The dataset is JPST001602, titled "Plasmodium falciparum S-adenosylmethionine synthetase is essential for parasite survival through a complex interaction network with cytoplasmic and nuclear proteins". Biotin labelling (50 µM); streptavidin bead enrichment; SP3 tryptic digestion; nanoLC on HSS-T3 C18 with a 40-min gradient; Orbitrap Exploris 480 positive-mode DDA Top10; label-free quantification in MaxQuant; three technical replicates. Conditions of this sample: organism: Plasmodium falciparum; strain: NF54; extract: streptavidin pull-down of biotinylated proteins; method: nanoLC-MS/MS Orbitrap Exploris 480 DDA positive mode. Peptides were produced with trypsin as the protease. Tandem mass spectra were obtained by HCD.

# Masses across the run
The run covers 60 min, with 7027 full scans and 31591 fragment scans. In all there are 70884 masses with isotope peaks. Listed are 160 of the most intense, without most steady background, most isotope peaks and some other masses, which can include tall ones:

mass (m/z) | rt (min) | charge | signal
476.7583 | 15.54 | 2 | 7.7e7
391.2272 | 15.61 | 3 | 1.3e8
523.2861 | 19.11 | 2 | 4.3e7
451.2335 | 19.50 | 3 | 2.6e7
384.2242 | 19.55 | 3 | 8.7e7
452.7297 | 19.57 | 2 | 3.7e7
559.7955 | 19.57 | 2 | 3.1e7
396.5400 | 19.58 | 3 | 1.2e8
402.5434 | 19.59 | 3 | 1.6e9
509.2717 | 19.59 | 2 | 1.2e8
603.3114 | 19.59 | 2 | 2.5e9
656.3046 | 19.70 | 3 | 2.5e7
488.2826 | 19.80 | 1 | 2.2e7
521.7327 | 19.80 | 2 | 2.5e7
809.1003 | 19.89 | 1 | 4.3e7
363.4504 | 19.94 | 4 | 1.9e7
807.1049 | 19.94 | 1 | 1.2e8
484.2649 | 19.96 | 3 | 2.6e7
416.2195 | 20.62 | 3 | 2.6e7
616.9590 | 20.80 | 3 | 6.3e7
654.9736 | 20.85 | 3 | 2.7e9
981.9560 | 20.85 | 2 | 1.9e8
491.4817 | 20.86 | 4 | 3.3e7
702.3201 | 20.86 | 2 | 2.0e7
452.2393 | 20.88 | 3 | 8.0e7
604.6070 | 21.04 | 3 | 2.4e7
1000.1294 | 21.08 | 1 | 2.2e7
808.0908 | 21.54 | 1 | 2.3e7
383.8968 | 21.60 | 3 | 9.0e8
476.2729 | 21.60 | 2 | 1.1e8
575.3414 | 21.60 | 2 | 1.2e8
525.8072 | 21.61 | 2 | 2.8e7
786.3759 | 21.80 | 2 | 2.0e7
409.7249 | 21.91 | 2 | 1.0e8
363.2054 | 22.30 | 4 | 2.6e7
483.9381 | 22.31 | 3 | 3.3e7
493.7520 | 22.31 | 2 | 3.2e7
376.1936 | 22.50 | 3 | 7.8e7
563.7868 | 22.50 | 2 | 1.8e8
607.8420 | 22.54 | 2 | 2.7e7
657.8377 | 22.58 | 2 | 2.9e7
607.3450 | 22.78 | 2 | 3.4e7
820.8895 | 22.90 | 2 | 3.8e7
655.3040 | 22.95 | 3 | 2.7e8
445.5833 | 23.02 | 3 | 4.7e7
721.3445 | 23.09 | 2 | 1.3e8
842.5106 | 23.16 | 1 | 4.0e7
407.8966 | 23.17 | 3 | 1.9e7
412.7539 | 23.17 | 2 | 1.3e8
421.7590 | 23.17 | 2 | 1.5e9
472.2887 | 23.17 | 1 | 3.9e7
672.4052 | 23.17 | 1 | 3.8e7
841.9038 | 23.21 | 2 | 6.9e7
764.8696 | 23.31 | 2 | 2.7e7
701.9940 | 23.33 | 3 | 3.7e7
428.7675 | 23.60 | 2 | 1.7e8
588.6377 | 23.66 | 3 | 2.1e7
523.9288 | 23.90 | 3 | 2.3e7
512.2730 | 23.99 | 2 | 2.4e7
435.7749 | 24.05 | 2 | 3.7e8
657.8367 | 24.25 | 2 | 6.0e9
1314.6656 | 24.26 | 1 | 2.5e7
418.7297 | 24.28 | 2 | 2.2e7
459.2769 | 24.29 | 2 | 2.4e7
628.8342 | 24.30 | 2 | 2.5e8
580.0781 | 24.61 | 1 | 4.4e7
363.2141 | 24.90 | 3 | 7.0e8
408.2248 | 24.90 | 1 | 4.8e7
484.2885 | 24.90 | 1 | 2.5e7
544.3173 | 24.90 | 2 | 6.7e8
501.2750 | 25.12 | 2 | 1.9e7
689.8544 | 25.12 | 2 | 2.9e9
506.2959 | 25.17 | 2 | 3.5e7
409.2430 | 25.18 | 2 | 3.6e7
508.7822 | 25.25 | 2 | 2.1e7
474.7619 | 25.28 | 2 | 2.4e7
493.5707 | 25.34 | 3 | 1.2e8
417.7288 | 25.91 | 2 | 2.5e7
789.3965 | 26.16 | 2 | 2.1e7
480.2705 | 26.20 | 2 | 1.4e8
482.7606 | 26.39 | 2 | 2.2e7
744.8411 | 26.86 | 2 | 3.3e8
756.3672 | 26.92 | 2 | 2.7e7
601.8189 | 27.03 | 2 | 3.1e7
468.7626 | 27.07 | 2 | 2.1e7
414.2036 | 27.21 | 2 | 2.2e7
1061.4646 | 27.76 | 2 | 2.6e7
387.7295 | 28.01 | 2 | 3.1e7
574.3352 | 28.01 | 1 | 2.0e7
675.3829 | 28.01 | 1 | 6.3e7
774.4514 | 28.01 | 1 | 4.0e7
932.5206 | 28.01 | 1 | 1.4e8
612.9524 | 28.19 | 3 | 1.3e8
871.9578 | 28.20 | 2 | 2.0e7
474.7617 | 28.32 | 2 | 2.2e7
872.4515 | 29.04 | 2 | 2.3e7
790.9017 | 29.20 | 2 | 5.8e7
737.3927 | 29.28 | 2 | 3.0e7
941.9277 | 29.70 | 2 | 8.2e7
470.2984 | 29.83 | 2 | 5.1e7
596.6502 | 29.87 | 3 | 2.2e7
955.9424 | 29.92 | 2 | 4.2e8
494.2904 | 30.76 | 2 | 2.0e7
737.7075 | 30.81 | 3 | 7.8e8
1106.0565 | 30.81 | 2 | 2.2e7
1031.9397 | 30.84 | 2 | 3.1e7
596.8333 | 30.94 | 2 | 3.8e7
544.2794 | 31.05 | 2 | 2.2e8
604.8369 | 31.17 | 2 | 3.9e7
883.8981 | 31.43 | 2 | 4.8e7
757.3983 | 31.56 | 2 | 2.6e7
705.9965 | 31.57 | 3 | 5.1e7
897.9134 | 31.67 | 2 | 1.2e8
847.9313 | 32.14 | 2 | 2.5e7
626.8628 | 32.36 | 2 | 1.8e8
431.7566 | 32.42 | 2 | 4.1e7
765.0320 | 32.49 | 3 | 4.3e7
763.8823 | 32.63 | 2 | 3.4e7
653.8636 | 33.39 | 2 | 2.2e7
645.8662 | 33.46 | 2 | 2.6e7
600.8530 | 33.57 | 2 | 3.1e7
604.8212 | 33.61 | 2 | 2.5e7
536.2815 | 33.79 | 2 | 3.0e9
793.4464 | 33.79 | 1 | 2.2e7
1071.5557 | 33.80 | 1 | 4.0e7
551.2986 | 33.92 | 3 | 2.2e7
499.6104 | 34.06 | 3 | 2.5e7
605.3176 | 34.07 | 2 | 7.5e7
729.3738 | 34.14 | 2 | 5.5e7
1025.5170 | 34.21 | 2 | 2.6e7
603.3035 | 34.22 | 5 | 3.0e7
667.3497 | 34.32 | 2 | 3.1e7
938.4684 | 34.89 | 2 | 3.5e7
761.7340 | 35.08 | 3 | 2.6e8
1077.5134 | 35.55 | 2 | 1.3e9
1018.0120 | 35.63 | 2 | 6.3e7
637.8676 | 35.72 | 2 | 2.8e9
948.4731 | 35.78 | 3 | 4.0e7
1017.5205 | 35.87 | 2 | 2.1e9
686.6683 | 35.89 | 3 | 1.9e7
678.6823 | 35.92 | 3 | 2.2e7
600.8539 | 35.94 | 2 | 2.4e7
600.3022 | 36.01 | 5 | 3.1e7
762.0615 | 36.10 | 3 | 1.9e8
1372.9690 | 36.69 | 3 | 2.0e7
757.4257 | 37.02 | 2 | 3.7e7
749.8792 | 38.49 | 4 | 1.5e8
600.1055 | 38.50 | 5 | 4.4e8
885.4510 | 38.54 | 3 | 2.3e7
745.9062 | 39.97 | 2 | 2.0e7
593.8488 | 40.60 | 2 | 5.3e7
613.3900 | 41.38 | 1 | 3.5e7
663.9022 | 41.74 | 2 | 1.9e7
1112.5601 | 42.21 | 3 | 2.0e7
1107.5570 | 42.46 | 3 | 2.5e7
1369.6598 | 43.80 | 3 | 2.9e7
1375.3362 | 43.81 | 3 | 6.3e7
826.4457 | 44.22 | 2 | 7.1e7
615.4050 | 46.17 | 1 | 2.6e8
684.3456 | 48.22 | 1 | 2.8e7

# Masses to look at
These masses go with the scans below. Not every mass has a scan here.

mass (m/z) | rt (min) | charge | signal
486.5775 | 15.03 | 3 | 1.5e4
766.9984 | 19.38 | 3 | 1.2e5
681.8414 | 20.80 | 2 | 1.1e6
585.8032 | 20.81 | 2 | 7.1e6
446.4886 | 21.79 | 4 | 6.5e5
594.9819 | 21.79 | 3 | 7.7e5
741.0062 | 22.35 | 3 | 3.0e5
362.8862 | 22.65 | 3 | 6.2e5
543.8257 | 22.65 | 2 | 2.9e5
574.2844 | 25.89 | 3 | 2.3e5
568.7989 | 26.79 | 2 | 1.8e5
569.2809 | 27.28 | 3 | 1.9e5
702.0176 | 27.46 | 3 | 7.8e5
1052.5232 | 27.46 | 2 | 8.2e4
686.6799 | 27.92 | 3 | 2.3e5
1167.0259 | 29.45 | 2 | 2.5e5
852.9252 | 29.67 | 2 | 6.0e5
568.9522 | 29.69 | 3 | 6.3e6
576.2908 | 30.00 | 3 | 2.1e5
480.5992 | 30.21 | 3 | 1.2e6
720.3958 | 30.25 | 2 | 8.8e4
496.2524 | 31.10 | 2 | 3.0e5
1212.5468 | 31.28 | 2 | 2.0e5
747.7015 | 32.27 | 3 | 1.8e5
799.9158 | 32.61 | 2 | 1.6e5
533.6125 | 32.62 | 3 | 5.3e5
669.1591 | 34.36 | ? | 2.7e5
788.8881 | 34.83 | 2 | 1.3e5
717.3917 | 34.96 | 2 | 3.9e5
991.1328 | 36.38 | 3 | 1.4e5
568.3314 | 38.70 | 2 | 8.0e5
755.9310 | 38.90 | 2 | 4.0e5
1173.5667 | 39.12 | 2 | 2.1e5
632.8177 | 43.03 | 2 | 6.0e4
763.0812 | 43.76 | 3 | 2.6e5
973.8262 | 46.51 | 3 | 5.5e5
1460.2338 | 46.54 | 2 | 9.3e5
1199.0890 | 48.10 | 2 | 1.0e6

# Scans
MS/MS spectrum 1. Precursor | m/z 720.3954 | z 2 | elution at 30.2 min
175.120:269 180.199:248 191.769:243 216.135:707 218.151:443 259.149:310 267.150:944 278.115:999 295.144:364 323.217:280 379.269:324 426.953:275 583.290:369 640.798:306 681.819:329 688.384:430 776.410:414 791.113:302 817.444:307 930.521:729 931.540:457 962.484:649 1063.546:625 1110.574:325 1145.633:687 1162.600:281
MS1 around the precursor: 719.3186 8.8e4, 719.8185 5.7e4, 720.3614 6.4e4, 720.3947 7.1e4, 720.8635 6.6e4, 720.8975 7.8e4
Sequence: FFSKLEVEELAK
Match confidence: 90%
Identified fragments:
| m/z | ion |
|---|---|
| 218.151 | y2 |
| 267.150 | a2 |
| 295.144 | b2 |
| 688.384 | y6 |
| 817.444 | y7 |
| 930.521 | y8 |
| 962.484 | b8-H2O |
| 1145.633 | y10 |

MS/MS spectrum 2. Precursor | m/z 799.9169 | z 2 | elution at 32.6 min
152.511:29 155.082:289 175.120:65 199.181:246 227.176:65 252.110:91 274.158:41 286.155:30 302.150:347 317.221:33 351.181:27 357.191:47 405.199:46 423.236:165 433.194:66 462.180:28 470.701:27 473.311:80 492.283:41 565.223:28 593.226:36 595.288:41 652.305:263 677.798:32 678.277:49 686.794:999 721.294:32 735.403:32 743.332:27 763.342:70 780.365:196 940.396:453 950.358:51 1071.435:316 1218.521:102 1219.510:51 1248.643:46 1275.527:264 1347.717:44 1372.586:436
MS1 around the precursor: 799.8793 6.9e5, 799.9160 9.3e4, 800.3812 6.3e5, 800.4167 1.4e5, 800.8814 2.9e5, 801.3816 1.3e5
Sequence: HNVGEDLVFDGVGLK
Match confidence: 90%
Identified fragments:
| m/z | ion |
|---|---|
| 252.110 | b2 |
| 317.221 | y3 |
| 351.181 | b3 |
| 473.311 | y5 |
| 735.403 | y7 |
| 1248.643 | y12 |
| 1347.717 | y13 |
Probably mixed in: IIPGFMC[Carbamidomethyl]QGGDFTR (2+), giving y1 175.120, b2 227.176, y3 423.236, y5 595.288, y6 652.305, y7 780.365, y8 940.396, y9 1071.435, y11 1275.527, y12 1372.586

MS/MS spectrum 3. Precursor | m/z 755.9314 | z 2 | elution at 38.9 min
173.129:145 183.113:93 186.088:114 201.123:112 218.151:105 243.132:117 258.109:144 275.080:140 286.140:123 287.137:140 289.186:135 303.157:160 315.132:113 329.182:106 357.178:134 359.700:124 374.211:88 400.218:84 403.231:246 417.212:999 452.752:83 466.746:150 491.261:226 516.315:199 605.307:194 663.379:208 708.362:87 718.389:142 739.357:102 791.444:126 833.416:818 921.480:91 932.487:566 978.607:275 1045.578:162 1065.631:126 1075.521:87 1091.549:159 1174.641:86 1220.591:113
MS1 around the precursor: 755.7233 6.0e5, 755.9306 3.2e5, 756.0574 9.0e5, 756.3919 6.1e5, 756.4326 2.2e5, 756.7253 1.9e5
Sequence: LSSGTSPYILFVVK
Match confidence: 60%
Alternative assignments: other (40%)
Identified fragments:
| m/z | ion |
|---|---|
| 173.129 | a2 |
| 183.113 | b2-H2O |
| 201.123 | b2 |
| 978.607 | y8 |
| 1065.631 | y9 |

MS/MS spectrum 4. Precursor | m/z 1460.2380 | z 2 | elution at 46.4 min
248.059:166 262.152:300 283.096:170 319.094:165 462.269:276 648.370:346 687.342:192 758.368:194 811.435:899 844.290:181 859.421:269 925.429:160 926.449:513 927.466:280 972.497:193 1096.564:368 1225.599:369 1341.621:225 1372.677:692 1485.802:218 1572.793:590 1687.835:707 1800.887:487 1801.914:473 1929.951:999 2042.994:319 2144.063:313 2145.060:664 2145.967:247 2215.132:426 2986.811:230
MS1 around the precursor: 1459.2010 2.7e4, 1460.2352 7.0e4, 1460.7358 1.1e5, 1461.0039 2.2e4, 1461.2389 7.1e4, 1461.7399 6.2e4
Sequence: TLSSSTQATIEIDSLFEGIDYSVTVSR
Match confidence: 99%
Identified fragments:
| m/z | ion |
|---|---|
| 262.152 | y2 |
| 462.269 | y4 |
| 648.370 | y6 |
| 687.342 | b7-H2O |
| 758.368 | b8-H2O |
| 811.435 | y7 |
| 859.421 | b9-H2O |
| 926.449 | y8 |
| 972.497 | b10-H2O |
| 1096.564 | y10 |
| 1225.599 | y11 |
| 1372.677 | y12 |
| 1572.793 | y14 |
| 1687.835 | y15 |
| 1800.887 | y16 |
| 1929.951 | y17 |
| 2042.994 | y18 |
| 2144.063 | y19 |
| 2145.060 | y19 isotope |
| 2215.132 | y20 |

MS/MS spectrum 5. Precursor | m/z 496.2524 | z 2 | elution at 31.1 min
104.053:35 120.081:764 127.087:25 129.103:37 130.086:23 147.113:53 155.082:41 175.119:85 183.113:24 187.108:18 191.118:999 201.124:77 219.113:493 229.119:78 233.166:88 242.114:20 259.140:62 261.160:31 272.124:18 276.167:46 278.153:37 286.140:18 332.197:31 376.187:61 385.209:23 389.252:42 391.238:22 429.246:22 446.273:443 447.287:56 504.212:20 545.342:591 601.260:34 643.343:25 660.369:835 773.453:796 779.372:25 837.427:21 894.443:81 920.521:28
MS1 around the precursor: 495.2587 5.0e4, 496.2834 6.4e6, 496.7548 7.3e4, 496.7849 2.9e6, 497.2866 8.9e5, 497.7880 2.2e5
Sequence: PGSMIDLMK
Match confidence: 85%
Alternative assignments: other (15%)
Identified fragments:
| m/z | ion |
|---|---|
| 104.053 | immonium M |
| 127.087 | a2 |
| 129.103 | y1-H2O |
| 130.086 | y1-NH3 |
| 147.113 | y1 |
| 155.082 | b2 |
| 242.114 | b3 |
| 278.153 | y2 |
| 391.238 | y3 |
| 601.260 | b6 |
| 837.427 | y7 |
| 894.443 | y8 |

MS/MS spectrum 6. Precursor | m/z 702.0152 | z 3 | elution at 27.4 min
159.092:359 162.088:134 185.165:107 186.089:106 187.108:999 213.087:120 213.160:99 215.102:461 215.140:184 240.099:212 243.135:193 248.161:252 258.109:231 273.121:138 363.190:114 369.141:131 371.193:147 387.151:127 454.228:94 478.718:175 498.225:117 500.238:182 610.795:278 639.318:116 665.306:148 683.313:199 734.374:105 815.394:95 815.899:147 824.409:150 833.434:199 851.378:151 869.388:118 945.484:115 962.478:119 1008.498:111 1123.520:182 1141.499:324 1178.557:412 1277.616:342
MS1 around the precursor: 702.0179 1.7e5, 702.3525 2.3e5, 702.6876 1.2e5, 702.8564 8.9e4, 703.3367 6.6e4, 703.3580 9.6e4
Sequence: DVIEQEIVSEEVNEKDTK
Match confidence: 99%
Identified fragments:
| m/z | ion |
|---|---|
| 185.165 | internal-VI-CO |
| 187.108 | a2 |
| 213.160 | internal-VI |
| 215.102 | b2 |
| 215.140 | internal-IE-CO |
| 240.099 | internal-EQ-H2O |
| 243.135 | internal-IE |
| 248.161 | y2 |
| 258.109 | internal-EQ |
| 363.190 | y3 |
| 369.141 | internal-EQE-H2O |
| 371.193 | internal-IEQ |
| 387.151 | internal-EQE |
| 500.238 | internal-IEQE |
| 639.318 | y11++ |
| 734.374 | y6 |
| 815.394 | y14-H2O++ |
| 815.899 | y14-NH3++ |
| 824.409 | y14++ |
| 833.434 | y7 |
| 945.484 | y16++ |
| 962.478 | y8 |
| 1178.557 | y10 |
| 1277.616 | y11 |

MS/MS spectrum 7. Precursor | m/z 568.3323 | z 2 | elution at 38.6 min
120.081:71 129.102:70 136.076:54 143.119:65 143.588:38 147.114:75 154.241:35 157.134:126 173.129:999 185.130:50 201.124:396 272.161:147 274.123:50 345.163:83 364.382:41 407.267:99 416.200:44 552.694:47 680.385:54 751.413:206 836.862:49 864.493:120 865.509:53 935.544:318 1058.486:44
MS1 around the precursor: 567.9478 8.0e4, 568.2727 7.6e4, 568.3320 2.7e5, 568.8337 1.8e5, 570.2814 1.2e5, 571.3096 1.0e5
Sequence: TVAIAC[Carbamidomethyl]LFIK
Match confidence: 99%
Identified fragments:
| m/z | ion |
|---|---|
| 120.081 | immonium F |
| 129.102 | y1-H2O |
| 147.114 | y1 |
| 157.134 | internal-AI-CO |
| 173.129 | a2 |
| 185.130 | internal-AI |
| 201.124 | b2 |
| 272.161 | b3 |
| 274.123 | internal-C[Carbamidomethyl]L |
| 345.163 | internal-IAC[Carbamidomethyl] |
| 407.267 | y3 |
| 416.200 | internal-AIAC[Carbamidomethyl] |
| 680.385 | y5 |
| 751.413 | y6 |
| 864.493 | y7 |
| 935.544 | y8 |

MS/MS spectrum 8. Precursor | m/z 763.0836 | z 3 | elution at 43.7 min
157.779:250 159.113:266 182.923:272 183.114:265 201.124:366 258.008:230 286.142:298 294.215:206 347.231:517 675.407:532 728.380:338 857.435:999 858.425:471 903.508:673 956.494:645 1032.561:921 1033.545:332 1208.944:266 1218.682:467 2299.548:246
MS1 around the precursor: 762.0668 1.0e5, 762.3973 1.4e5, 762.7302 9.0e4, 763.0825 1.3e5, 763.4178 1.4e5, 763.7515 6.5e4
Sequence: DIKELEEVISVEDITNISLK
Match confidence: 90%
Identified fragments:
| m/z | ion |
|---|---|
| 201.124 | a2 |
| 347.231 | y3 |
| 675.407 | y6 |
| 728.380 | b6 |
| 857.435 | b7 |
| 903.508 | y8 |
| 956.494 | b8 |
| 1032.561 | y9 |

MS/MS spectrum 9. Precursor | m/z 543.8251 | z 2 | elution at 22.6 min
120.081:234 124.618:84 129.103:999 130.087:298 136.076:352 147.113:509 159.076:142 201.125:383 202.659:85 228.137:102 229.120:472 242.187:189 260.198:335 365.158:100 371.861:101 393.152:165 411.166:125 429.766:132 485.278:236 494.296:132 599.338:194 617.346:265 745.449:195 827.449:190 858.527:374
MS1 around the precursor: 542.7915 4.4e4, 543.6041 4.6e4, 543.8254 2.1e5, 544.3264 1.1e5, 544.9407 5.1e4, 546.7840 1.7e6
Sequence: VELKEVEIK
Match confidence: 99%
Identified fragments:
| m/z | ion |
|---|---|
| 129.103 | y1-H2O |
| 130.087 | y1-NH3 |
| 147.113 | y1 |
| 201.125 | a2 |
| 229.120 | b2 |
| 242.187 | y2-H2O |
| 260.198 | y2 |
| 429.766 | y7++ |
| 485.278 | y8-H2O++ |
| 494.296 | y8++ |
| 599.338 | b5 |
| 617.346 | y5 |
| 745.449 | y6 |
| 827.449 | b7 |
| 858.527 | y7 |

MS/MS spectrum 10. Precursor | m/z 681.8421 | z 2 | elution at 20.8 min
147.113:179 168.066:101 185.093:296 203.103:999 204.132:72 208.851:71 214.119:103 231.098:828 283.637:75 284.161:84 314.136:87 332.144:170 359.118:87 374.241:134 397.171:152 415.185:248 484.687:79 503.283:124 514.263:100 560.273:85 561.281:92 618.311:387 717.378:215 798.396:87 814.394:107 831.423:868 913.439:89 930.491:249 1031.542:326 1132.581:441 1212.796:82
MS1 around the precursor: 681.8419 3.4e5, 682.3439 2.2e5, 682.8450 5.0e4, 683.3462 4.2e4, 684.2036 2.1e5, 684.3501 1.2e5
Sequence: TETTVNVDENIK
Match confidence: 99%
Identified fragments:
| m/z | ion |
|---|---|
| 147.113 | y1 |
| 203.103 | a2 |
| 214.119 | internal-VN |
| 231.098 | b2 |
| 314.136 | b3-H2O |
| 332.144 | b3 |
| 359.118 | internal-DEN |
| 374.241 | y3 |
| 415.185 | b4-H2O |
| 503.283 | y4 |
| 618.311 | y5 |
| 717.378 | y6 |
| 814.394 | y7-NH3 |
| 831.423 | y7 |
| 930.491 | y8 |
| 1031.542 | y9 |
| 1132.581 | y10 |

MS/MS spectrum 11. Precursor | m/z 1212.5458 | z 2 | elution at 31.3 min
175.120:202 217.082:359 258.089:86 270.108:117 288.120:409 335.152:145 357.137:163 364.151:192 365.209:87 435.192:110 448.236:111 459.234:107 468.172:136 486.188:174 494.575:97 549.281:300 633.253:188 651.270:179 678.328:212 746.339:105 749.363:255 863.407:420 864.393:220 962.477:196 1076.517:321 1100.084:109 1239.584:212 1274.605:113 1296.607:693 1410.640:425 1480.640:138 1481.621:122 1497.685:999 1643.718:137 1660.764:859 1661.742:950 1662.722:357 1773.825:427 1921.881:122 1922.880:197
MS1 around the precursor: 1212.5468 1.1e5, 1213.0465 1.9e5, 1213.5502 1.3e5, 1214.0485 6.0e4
Sequence: SEASEFLYSNGYNVNAETLC[Carbamidomethyl]R
Match confidence: 99%
Identified fragments:
| m/z | ion |
|---|---|
| 175.120 | y1 |
| 217.082 | b2 |
| 270.108 | b3-H2O |
| 288.120 | b3 |
| 335.152 | y2 |
| 364.151 | internal-SEF |
| 435.192 | internal-ASEF |
| 448.236 | y3 |
| 486.188 | b5-H2O |
| 549.281 | y4 |
| 633.253 | b6-H2O |
| 651.270 | b6 |
| 678.328 | y5 |
| 746.339 | b7-H2O |
| 749.363 | y6 |
| 863.407 | y7 |
| 962.477 | y8 |
| 1076.517 | y9 |
| 1239.584 | y10 |
| 1296.607 | y11 |
| 1410.640 | y12 |
| 1497.685 | y13 |
| 1643.718 | y14-NH3 |
| 1773.825 | y15 |

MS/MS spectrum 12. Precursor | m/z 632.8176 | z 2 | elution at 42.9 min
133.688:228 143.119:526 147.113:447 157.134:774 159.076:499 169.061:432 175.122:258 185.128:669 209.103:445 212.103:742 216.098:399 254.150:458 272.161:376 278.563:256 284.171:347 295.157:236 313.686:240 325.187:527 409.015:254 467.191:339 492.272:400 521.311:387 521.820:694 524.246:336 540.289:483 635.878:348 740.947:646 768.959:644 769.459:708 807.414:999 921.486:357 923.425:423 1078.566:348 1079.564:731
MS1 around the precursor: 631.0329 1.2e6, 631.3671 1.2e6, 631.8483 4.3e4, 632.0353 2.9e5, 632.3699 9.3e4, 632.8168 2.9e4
Sequence: unassigned

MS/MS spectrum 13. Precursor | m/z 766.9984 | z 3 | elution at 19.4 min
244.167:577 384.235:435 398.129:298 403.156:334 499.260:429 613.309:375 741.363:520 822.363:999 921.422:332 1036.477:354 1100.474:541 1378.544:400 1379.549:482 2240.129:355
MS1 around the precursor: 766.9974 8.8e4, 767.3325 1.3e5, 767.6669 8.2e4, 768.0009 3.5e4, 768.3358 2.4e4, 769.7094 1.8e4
Sequence: RQVDNQEDDYDVDEYGNPK
Match confidence: 99%
Identified fragments:
| m/z | ion |
|---|---|
| 244.167 | y2 |
| 384.235 | b3 |
| 499.260 | b4 |
| 613.309 | b5 |
| 741.363 | b6 |
| 822.363 | y7 |
| 921.422 | y8 |
| 1036.477 | y9 |
| 1100.474 | b9 |
| 1378.544 | b11 |
| 1379.549 | b11 isotope |

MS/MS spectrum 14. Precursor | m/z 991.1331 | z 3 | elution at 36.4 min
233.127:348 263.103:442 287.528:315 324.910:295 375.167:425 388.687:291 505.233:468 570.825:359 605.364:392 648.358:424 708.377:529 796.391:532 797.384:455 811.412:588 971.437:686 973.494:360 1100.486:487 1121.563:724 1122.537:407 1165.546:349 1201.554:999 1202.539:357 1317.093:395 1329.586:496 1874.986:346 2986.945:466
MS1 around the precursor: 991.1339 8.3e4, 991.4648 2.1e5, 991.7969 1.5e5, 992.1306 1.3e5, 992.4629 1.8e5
Sequence: FDIEKYPIDPYNFQTEC[Carbamidomethyl]YSIDSVK
Match confidence: 90%
Identified fragments:
| m/z | ion |
|---|---|
| 263.103 | b2 |
| 375.167 | internal-PYN |
| 505.233 | b4 |
| 648.358 | y6 |
| 796.391 | b6 |
| 811.412 | y7 |
| 971.437 | y8 |
| 1100.486 | y9 |
| 1121.563 | b9 |
| 1201.554 | y10 |
| 1329.586 | y11 |

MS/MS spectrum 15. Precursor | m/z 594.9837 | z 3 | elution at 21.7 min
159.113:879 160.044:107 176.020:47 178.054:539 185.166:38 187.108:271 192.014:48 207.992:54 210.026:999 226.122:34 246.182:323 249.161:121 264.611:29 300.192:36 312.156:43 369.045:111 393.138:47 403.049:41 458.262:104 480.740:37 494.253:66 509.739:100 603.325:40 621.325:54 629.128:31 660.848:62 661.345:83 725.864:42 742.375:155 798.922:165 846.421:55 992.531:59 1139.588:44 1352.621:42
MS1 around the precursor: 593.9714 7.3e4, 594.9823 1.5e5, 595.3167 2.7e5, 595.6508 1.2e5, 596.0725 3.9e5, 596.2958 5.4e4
Sequence: SVLYDNVDKKYPDVK
Match confidence: 99%
Identified fragments:
| m/z | ion |
|---|---|
| 159.113 | a2 |
| 187.108 | b2 |
| 246.182 | y2 |
| 300.192 | b3 |
| 312.156 | internal-PDV |
| 393.138 | internal-YDN |
| 458.262 | y4 |
| 603.325 | y10++ |
| 621.325 | y5 |
| 660.848 | y11++ |
| 661.345 | y11++ isotope |
| 742.375 | y12++ |
| 798.922 | y13++ |
| 992.531 | y8 |

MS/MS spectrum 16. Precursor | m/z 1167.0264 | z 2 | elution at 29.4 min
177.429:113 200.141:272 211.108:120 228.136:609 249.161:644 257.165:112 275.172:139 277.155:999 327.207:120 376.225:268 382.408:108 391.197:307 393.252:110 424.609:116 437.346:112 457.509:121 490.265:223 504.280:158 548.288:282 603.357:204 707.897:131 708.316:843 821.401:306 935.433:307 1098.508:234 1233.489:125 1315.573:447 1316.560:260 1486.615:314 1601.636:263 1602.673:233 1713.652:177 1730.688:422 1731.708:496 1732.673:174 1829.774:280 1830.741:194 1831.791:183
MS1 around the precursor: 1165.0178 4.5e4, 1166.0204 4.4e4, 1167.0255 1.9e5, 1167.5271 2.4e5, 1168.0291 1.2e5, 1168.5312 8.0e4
Sequence: IYVQVEDGNGC[Carbamidomethyl]YNIC[Carbamidomethyl]C[Carbamidomethyl]LQK
Match confidence: 99%
Identified fragments:
| m/z | ion |
|---|---|
| 200.141 | internal-VQ-CO |
| 228.136 | internal-VQ |
| 249.161 | a2 |
| 275.172 | y2 |
| 277.155 | b2 |
| 376.225 | b3 |
| 391.197 | internal-YVQ |
| 490.265 | internal-YVQV |
| 504.280 | b4 |
| 548.288 | y4 |
| 603.357 | b5 |
| 708.316 | y5 |
| 821.401 | y6 |
| 935.433 | y7 |
| 1098.508 | y8 |
| 1315.573 | y10 |
| 1486.615 | y12 |
| 1601.636 | y13 |
| 1713.652 | y14-NH3 |
| 1730.688 | y14 |
| 1829.774 | y15 |

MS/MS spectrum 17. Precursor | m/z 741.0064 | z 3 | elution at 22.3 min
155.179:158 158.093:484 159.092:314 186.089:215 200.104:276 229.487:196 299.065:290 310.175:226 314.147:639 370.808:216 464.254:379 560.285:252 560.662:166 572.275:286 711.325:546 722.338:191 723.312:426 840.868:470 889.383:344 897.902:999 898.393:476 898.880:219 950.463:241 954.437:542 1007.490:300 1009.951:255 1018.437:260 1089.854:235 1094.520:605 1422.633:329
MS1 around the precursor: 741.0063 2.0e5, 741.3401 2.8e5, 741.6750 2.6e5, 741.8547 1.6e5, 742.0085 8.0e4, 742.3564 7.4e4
Sequence: NAQINC[Carbamidomethyl]VYDDRASYSPGYK
Match confidence: 90%
Identified fragments:
| m/z | ion |
|---|---|
| 158.093 | a2 |
| 186.089 | b2 |
| 200.104 | internal-AQ |
| 310.175 | y2 |
| 314.147 | b3 |
| 464.254 | y4 |
| 572.275 | y10++ |
| 711.325 | y12++ |
| 840.868 | y14++ |
| 889.383 | y15-NH3++ |
| 897.902 | y15++ |
| 954.437 | y16++ |
| 1009.951 | y17-NH3++ |

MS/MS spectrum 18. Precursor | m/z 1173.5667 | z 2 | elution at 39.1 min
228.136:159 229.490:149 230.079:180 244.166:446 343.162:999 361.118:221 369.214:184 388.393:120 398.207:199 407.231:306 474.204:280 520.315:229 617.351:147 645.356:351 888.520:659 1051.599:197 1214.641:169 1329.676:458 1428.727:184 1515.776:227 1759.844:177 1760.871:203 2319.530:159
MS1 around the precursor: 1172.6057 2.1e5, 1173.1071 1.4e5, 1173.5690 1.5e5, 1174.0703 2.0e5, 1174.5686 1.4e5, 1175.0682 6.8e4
Sequence: LNDMIDESVDYYPSLALYPK
Match confidence: 99%
Identified fragments:
| m/z | ion |
|---|---|
| 228.136 | b2 |
| 230.079 | internal-ND |
| 244.166 | y2 |
| 343.162 | b3 |
| 361.118 | internal-NDM |
| 369.214 | internal-PSLA |
| 407.231 | y3 |
| 474.204 | b4 |
| 520.315 | y4 |
| 888.520 | y8 |
| 1214.641 | y10 |
| 1329.676 | y11 |
| 1515.776 | y13 |
| 1759.844 | y15 |

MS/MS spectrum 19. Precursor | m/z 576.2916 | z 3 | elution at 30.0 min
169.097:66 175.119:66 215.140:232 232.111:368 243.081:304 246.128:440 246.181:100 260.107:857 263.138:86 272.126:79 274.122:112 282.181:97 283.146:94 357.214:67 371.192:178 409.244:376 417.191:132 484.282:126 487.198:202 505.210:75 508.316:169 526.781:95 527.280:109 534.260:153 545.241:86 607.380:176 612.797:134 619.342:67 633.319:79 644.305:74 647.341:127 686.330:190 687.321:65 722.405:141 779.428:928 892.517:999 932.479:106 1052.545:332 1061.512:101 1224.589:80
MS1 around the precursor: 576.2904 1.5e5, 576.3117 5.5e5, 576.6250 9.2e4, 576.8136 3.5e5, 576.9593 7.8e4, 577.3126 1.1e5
Sequence: ELIFYEEEEKELR
Match confidence: 90%
Identified fragments:
| m/z | ion |
|---|---|
| 175.119 | y1 |
| 215.140 | a2 |
| 612.797 | y9++ |
| 686.330 | y10++ |
| 932.479 | y7 |
| 1061.512 | y8 |
| 1224.589 | y9 |

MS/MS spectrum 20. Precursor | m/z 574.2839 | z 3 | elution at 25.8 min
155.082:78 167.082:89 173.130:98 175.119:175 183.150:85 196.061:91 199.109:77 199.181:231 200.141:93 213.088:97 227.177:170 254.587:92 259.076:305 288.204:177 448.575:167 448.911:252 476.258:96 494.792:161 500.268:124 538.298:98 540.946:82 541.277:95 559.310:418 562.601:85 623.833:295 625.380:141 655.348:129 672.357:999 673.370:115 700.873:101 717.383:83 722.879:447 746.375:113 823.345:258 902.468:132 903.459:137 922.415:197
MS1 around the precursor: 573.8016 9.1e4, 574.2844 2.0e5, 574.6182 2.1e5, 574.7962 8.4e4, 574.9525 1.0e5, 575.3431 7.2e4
Sequence: EM[Oxidation]TPEEIVNSRPFR
Match confidence: 90%
Identified fragments:
| m/z | ion |
|---|---|
| 175.119 | y1 |
| 199.109 | internal-TP |
| 213.088 | b2-CH4SO |
| 259.076 | b2-H2O |
| 448.575 | y11+++ |
| 448.911 | y11+++ isotope |
| 494.792 | y8++ |
| 559.310 | y9++ |
| 623.833 | y10++ |
| 672.357 | y11++ |
| 722.879 | y12++ |

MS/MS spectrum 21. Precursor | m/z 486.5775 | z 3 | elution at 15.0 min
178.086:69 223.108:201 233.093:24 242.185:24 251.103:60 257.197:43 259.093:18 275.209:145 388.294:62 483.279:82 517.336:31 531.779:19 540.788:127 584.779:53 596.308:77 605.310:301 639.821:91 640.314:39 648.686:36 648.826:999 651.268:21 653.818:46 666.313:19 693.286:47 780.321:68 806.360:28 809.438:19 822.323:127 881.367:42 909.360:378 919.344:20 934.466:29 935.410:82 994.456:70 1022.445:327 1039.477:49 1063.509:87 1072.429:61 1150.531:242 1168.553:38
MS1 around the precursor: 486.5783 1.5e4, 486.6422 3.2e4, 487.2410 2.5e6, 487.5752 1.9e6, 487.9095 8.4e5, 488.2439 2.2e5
Sequence: none found

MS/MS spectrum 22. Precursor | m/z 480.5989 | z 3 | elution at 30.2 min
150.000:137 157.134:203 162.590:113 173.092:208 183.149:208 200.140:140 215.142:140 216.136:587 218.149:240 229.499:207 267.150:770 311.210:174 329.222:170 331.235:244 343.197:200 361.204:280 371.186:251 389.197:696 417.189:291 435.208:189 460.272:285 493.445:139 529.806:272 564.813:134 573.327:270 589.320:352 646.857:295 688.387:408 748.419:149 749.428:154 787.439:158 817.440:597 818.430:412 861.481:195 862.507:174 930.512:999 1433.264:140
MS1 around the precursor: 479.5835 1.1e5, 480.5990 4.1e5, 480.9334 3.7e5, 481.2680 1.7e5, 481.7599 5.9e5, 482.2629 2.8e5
The same neutral mass as scan 1, in a different charge state and at about the same time. Recurring here: that scan's y2, y6, y7 and y8.
Sequence: FFSKLEVEELAK
Match confidence: 99%
Identified fragments:
| m/z | ion |
|---|---|
| 200.140 | y2-H2O |
| 216.136 | internal-SK |
| 218.149 | y2 |
| 267.150 | a2 |
| 331.235 | y3 |
| 460.272 | y4 |
| 529.806 | y9++ |
| 564.813 | y10-NH3++ |
| 573.327 | y10++ |
| 589.320 | y5 |
| 646.857 | y11++ |
| 688.387 | y6 |
| 817.440 | y7 |
| 930.512 | y8 |

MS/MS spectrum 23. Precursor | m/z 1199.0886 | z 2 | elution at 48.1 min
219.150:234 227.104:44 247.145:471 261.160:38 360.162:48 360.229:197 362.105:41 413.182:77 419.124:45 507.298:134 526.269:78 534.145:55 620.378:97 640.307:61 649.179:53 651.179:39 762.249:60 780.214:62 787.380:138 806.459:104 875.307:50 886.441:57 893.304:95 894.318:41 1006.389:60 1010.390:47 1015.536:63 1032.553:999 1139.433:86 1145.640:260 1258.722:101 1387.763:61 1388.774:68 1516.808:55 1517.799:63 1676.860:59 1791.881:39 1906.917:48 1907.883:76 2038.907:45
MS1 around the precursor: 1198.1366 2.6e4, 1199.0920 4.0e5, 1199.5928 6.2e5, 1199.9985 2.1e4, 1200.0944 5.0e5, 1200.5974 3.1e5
Sequence: VFIMDDC[Carbamidomethyl]EEIIPEWLNFVK
Match confidence: 99%
Identified fragments:
| m/z | ion |
|---|---|
| 219.150 | a2 |
| 227.104 | internal-PE |
| 247.145 | b2 |
| 261.160 | internal-FI |
| 360.162 | internal-IMD |
| 360.229 | b3 |
| 362.105 | internal-MDD |
| 413.182 | internal-PEW |
| 419.124 | internal-C[Carbamidomethyl]EE |
| 507.298 | y4 |
| 526.269 | internal-IPEW |
| 620.378 | y5 |
| 640.307 | internal-PEWLN |
| 787.380 | internal-PEWLNF |
| 806.459 | y6 |
| 1010.390 | b8 |
| 1015.536 | y8-NH3 |
| 1032.553 | y8 |
| 1139.433 | b9 |
| 1145.640 | y9 |
| 1258.722 | y10 |
| 1387.763 | y11 |
| 1388.774 | y11 isotope |
| 1516.808 | y12 |
| 1517.799 | y12 isotope |
| 1791.881 | y14 |

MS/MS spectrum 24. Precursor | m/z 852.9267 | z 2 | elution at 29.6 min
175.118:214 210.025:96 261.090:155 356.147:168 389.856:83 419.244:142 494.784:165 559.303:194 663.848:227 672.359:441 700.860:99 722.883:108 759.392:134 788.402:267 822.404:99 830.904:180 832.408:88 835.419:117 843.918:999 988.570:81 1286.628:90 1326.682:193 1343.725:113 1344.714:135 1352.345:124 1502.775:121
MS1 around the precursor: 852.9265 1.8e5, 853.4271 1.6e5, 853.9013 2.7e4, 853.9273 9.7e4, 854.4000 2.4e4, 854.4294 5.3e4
Compared with scan 20, the neutral mass is about 15.99 Da lighter. The peaks in common include scan 20's y1, y8++, y9++, y11++ and y12++.
Sequence: EMTPEEIVNSRPFR
Match confidence: 99%
Identified fragments:
| m/z | ion |
|---|---|
| 175.118 | y1 |
| 261.090 | b2 |
| 356.147 | internal-PEE |
| 419.244 | y3 |
| 494.784 | y8++ |
| 559.303 | y9++ |
| 663.848 | y11-NH3++ |
| 672.359 | y11++ |
| 722.883 | y12++ |
| 759.392 | y6-NH3 |
| 788.402 | y13++ |
| 843.918 | prec-H2O++ |
| 988.570 | y8 |
| 1286.628 | b11 |
| 1326.682 | y11-NH3 |
| 1343.725 | y11 |

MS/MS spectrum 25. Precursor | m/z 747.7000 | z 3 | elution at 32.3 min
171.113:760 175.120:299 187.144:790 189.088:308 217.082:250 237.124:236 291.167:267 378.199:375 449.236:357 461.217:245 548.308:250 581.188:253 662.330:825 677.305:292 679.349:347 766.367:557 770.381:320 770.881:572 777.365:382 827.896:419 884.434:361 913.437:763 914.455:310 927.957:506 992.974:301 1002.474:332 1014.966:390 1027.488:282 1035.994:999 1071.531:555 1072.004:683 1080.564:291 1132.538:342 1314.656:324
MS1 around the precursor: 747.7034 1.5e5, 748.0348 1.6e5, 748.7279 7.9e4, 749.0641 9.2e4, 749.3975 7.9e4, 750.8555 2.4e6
Sequence: VASESLDERNNIFSMVASGSK
Match confidence: 99%
Identified fragments:
| m/z | ion |
|---|---|
| 171.113 | b2 |
| 189.088 | internal-SE-CO |
| 217.082 | internal-SE |
| 291.167 | y3 |
| 378.199 | y4 |
| 449.236 | y5 |
| 548.308 | y6 |
| 662.330 | y7-NH3 |
| 679.349 | y7 |
| 766.367 | y8 |
| 770.381 | y14++ |
| 770.881 | y14++ isotope |
| 827.896 | y15++ |
| 884.434 | y16++ |
| 913.437 | y9 |
| 927.957 | y17++ |
| 1027.488 | y19-NH3++ |
| 1035.994 | y19++ |
| 1071.531 | y20++ |

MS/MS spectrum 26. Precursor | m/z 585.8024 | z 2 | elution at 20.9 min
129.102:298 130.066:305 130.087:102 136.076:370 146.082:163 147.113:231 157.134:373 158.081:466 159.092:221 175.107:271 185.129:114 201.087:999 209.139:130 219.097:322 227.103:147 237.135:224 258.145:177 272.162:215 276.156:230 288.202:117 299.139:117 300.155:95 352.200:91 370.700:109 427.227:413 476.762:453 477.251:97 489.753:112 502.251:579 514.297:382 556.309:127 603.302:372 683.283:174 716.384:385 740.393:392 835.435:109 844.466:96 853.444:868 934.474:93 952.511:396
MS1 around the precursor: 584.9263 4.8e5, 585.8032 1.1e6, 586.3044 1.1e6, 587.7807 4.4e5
Sequence: unassigned

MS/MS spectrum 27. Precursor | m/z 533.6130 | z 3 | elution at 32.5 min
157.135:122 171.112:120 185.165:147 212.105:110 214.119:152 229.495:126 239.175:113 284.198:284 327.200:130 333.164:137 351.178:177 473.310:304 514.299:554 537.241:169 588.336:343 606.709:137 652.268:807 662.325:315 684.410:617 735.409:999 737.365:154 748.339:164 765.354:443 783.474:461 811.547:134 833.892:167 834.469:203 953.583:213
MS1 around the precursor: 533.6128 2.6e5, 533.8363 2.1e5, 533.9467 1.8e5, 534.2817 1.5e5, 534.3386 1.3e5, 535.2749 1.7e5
The same neutral mass as scan 2, at another charge and at about the same time. Recurring here: scan 2's b3, y5 and y7.
Sequence: HNVGEDLVFDGVGLK
Match confidence: 99%
Identified fragments:
| m/z | ion |
|---|---|
| 214.119 | internal-NV |
| 327.200 | internal-GVGL |
| 333.164 | b3-H2O |
| 351.178 | b3 |
| 473.310 | y5 |
| 537.241 | b5 |
| 588.336 | y6 |
| 652.268 | b6 |
| 735.409 | y7 |
| 765.354 | b7 |
| 834.469 | y8 |
Probably mixed in: IGIVGLPNVGK (2+), giving b2 171.112, b3 284.198, y5 514.299, y8 783.474, y10 953.583

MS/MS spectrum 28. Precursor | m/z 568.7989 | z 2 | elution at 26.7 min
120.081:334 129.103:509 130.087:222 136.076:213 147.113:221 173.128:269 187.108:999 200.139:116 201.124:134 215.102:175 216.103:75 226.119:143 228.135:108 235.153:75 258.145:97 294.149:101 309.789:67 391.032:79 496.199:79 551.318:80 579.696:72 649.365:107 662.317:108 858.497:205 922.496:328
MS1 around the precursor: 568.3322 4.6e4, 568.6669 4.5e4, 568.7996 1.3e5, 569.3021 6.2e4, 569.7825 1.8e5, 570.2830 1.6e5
Sequence: DVSSVELLM[Oxidation]K
Match confidence: 85%
Alternative assignments: other (15%)
Identified fragments:
| m/z | ion |
|---|---|
| 129.103 | y1-H2O |
| 130.087 | y1-NH3 |
| 147.113 | y1 |
| 187.108 | a2 |
| 215.102 | b2 |
| 294.149 | y2 |
| 649.365 | y5 |
| 858.497 | y8-CH4SO |
| 922.496 | y8 |

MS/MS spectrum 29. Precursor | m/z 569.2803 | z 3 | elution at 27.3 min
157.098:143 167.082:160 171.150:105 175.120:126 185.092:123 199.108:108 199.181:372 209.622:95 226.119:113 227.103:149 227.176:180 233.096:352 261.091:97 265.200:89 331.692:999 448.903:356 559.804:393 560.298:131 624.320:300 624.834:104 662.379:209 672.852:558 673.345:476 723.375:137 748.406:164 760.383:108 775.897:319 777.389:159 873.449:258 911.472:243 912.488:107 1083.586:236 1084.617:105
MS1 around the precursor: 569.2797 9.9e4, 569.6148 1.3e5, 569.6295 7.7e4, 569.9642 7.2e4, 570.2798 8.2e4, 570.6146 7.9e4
Against scan 24, the neutral mass is about 0.98 Da heavier. The peaks in common include scan 24's b2 and y1. Shifted by that mass, divided by the ion's charge: that scan's y9++ to 559.804, y11++ to 672.852, y12++ to 723.375.
Sequence: EMTPEEIVN[Deamidated]SRPFR
Match confidence: 99%
Identified fragments:
| m/z | ion |
|---|---|
| 175.120 | y1 |
| 199.108 | internal-TP |
| 227.103 | internal-PE |
| 233.096 | a2 |
| 261.091 | b2 |
| 331.692 | y5++ |
| 448.903 | y11+++ |
| 559.804 | y9++ |
| 624.320 | y10++ |
| 662.379 | y5 |
| 672.852 | y11++ |
| 723.375 | y12++ |
| 760.383 | y6-NH3 |

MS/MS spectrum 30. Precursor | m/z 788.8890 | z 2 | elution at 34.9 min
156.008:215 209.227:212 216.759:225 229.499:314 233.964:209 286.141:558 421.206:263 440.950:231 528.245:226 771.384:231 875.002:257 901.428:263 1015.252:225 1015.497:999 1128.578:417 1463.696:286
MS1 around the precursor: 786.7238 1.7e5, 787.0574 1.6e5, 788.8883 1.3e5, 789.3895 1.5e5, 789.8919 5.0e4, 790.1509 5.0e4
Sequence: IGDYLNISFEYSR
Match confidence: 90%
Identified fragments:
| m/z | ion |
|---|---|
| 286.141 | b3 |
| 1015.497 | y8 |
| 1128.578 | y9 |
| 1463.696 | y12 |

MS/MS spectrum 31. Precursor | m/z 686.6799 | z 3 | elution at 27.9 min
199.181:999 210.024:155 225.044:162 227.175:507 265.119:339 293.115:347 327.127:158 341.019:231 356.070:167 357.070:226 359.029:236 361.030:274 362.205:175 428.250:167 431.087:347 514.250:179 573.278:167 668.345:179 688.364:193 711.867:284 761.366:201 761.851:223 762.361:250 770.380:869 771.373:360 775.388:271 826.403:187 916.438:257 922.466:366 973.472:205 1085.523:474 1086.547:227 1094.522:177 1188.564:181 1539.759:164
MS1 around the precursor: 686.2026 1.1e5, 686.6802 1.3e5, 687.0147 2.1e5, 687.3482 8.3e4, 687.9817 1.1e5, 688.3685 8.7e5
Sequence: ILYEPDNKYFNEGLSQK
Match confidence: 90%
Identified fragments:
| m/z | ion |
|---|---|
| 199.181 | a2 |
| 227.175 | b2 |
| 265.119 | internal-YE-CO |
| 293.115 | internal-YE |
| 362.205 | y3 |
| 761.366 | y13-H2O++ |
| 761.851 | y13-NH3++ |
| 770.380 | y13++ |
| 775.388 | y7 |
| 916.438 | y15++ |
| 922.466 | y8 |
| 1085.523 | y9 |
| 1539.759 | y13 |

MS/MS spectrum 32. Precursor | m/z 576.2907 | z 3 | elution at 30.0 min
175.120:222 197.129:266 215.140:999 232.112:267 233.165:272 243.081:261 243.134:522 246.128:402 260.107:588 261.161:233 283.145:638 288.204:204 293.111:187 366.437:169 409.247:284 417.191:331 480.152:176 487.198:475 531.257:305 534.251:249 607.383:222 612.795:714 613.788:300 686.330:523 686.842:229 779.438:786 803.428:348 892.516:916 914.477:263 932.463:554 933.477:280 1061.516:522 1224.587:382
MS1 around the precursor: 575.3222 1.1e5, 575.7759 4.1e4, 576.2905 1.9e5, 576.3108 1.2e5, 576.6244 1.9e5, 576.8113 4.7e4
Same precursor as scan 19 and at about the same time. Shared peaks include scan 19's y1, y7, y8, y9, y9++ and y10++.
Sequence: ELIFYEEEEKELR
Match confidence: 99%
Identified fragments:
| m/z | ion |
|---|---|
| 175.120 | y1 |
| 215.140 | a2 |
| 233.165 | internal-IF-CO |
| 243.134 | b2 |
| 261.161 | internal-IF |
| 288.204 | y2 |
| 531.257 | y8++ |
| 612.795 | y9++ |
| 686.330 | y10++ |
| 803.428 | y6 |
| 932.463 | y7 |
| 1061.516 | y8 |
| 1224.587 | y9 |
Probably mixed in: VC[Carbamidomethyl]LGDVVYVK (2+), giving b2 260.107, y3 409.247, y5 607.383, y7 779.438, y8 892.516

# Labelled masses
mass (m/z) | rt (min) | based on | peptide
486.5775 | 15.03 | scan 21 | unknown
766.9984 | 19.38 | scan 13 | RQVDNQEDDYDVDEYGNPK
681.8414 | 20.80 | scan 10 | TETTVNVDENIK
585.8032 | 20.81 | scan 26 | unknown
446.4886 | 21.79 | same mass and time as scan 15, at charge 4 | SVLYDNVDKKYPDVK
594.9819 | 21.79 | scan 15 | SVLYDNVDKKYPDVK
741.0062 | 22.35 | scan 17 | NAQINC[Carbamidomethyl]VYDDRASYSPGYK
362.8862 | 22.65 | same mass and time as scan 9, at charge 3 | VELKEVEIK
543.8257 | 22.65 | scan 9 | VELKEVEIK
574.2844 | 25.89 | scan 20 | EM[Oxidation]TPEEIVNSRPFR
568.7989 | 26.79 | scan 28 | DVSSVELLM[Oxidation]K
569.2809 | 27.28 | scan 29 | EMTPEEIVN[Deamidated]SRPFR
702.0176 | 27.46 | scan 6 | DVIEQEIVSEEVNEKDTK
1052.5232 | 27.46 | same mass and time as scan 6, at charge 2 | DVIEQEIVSEEVNEKDTK
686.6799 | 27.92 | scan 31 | ILYEPDNKYFNEGLSQK
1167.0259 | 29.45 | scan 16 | IYVQVEDGNGC[Carbamidomethyl]YNIC[Carbamidomethyl]C[Carbamidomethyl]LQK
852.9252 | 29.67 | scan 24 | EMTPEEIVNSRPFR
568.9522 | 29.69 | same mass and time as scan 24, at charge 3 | EMTPEEIVNSRPFR
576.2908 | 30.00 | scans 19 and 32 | ELIFYEEEEKELR
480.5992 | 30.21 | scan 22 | FFSKLEVEELAK
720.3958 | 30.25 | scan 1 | FFSKLEVEELAK
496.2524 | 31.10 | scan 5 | PGSMIDLMK
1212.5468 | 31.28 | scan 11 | SEASEFLYSNGYNVNAETLC[Carbamidomethyl]R
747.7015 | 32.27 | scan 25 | VASESLDERNNIFSMVASGSK
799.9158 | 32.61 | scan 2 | HNVGEDLVFDGVGLK
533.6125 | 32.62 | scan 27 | HNVGEDLVFDGVGLK
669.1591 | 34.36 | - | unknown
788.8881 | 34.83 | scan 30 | IGDYLNISFEYSR
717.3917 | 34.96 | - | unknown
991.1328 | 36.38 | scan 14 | FDIEKYPIDPYNFQTEC[Carbamidomethyl]YSIDSVK
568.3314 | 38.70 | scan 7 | TVAIAC[Carbamidomethyl]LFIK
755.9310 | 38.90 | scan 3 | LSSGTSPYILFVVK (uncertain)
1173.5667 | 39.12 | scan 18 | LNDMIDESVDYYPSLALYPK
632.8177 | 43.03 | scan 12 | unknown
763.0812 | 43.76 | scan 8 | DIKELEEVISVEDITNISLK
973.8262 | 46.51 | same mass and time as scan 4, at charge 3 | TLSSSTQATIEIDSLFEGIDYSVTVSR
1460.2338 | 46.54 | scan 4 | TLSSSTQATIEIDSLFEGIDYSVTVSR
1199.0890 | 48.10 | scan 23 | VFIMDDC[Carbamidomethyl]EEIIPEWLNFVK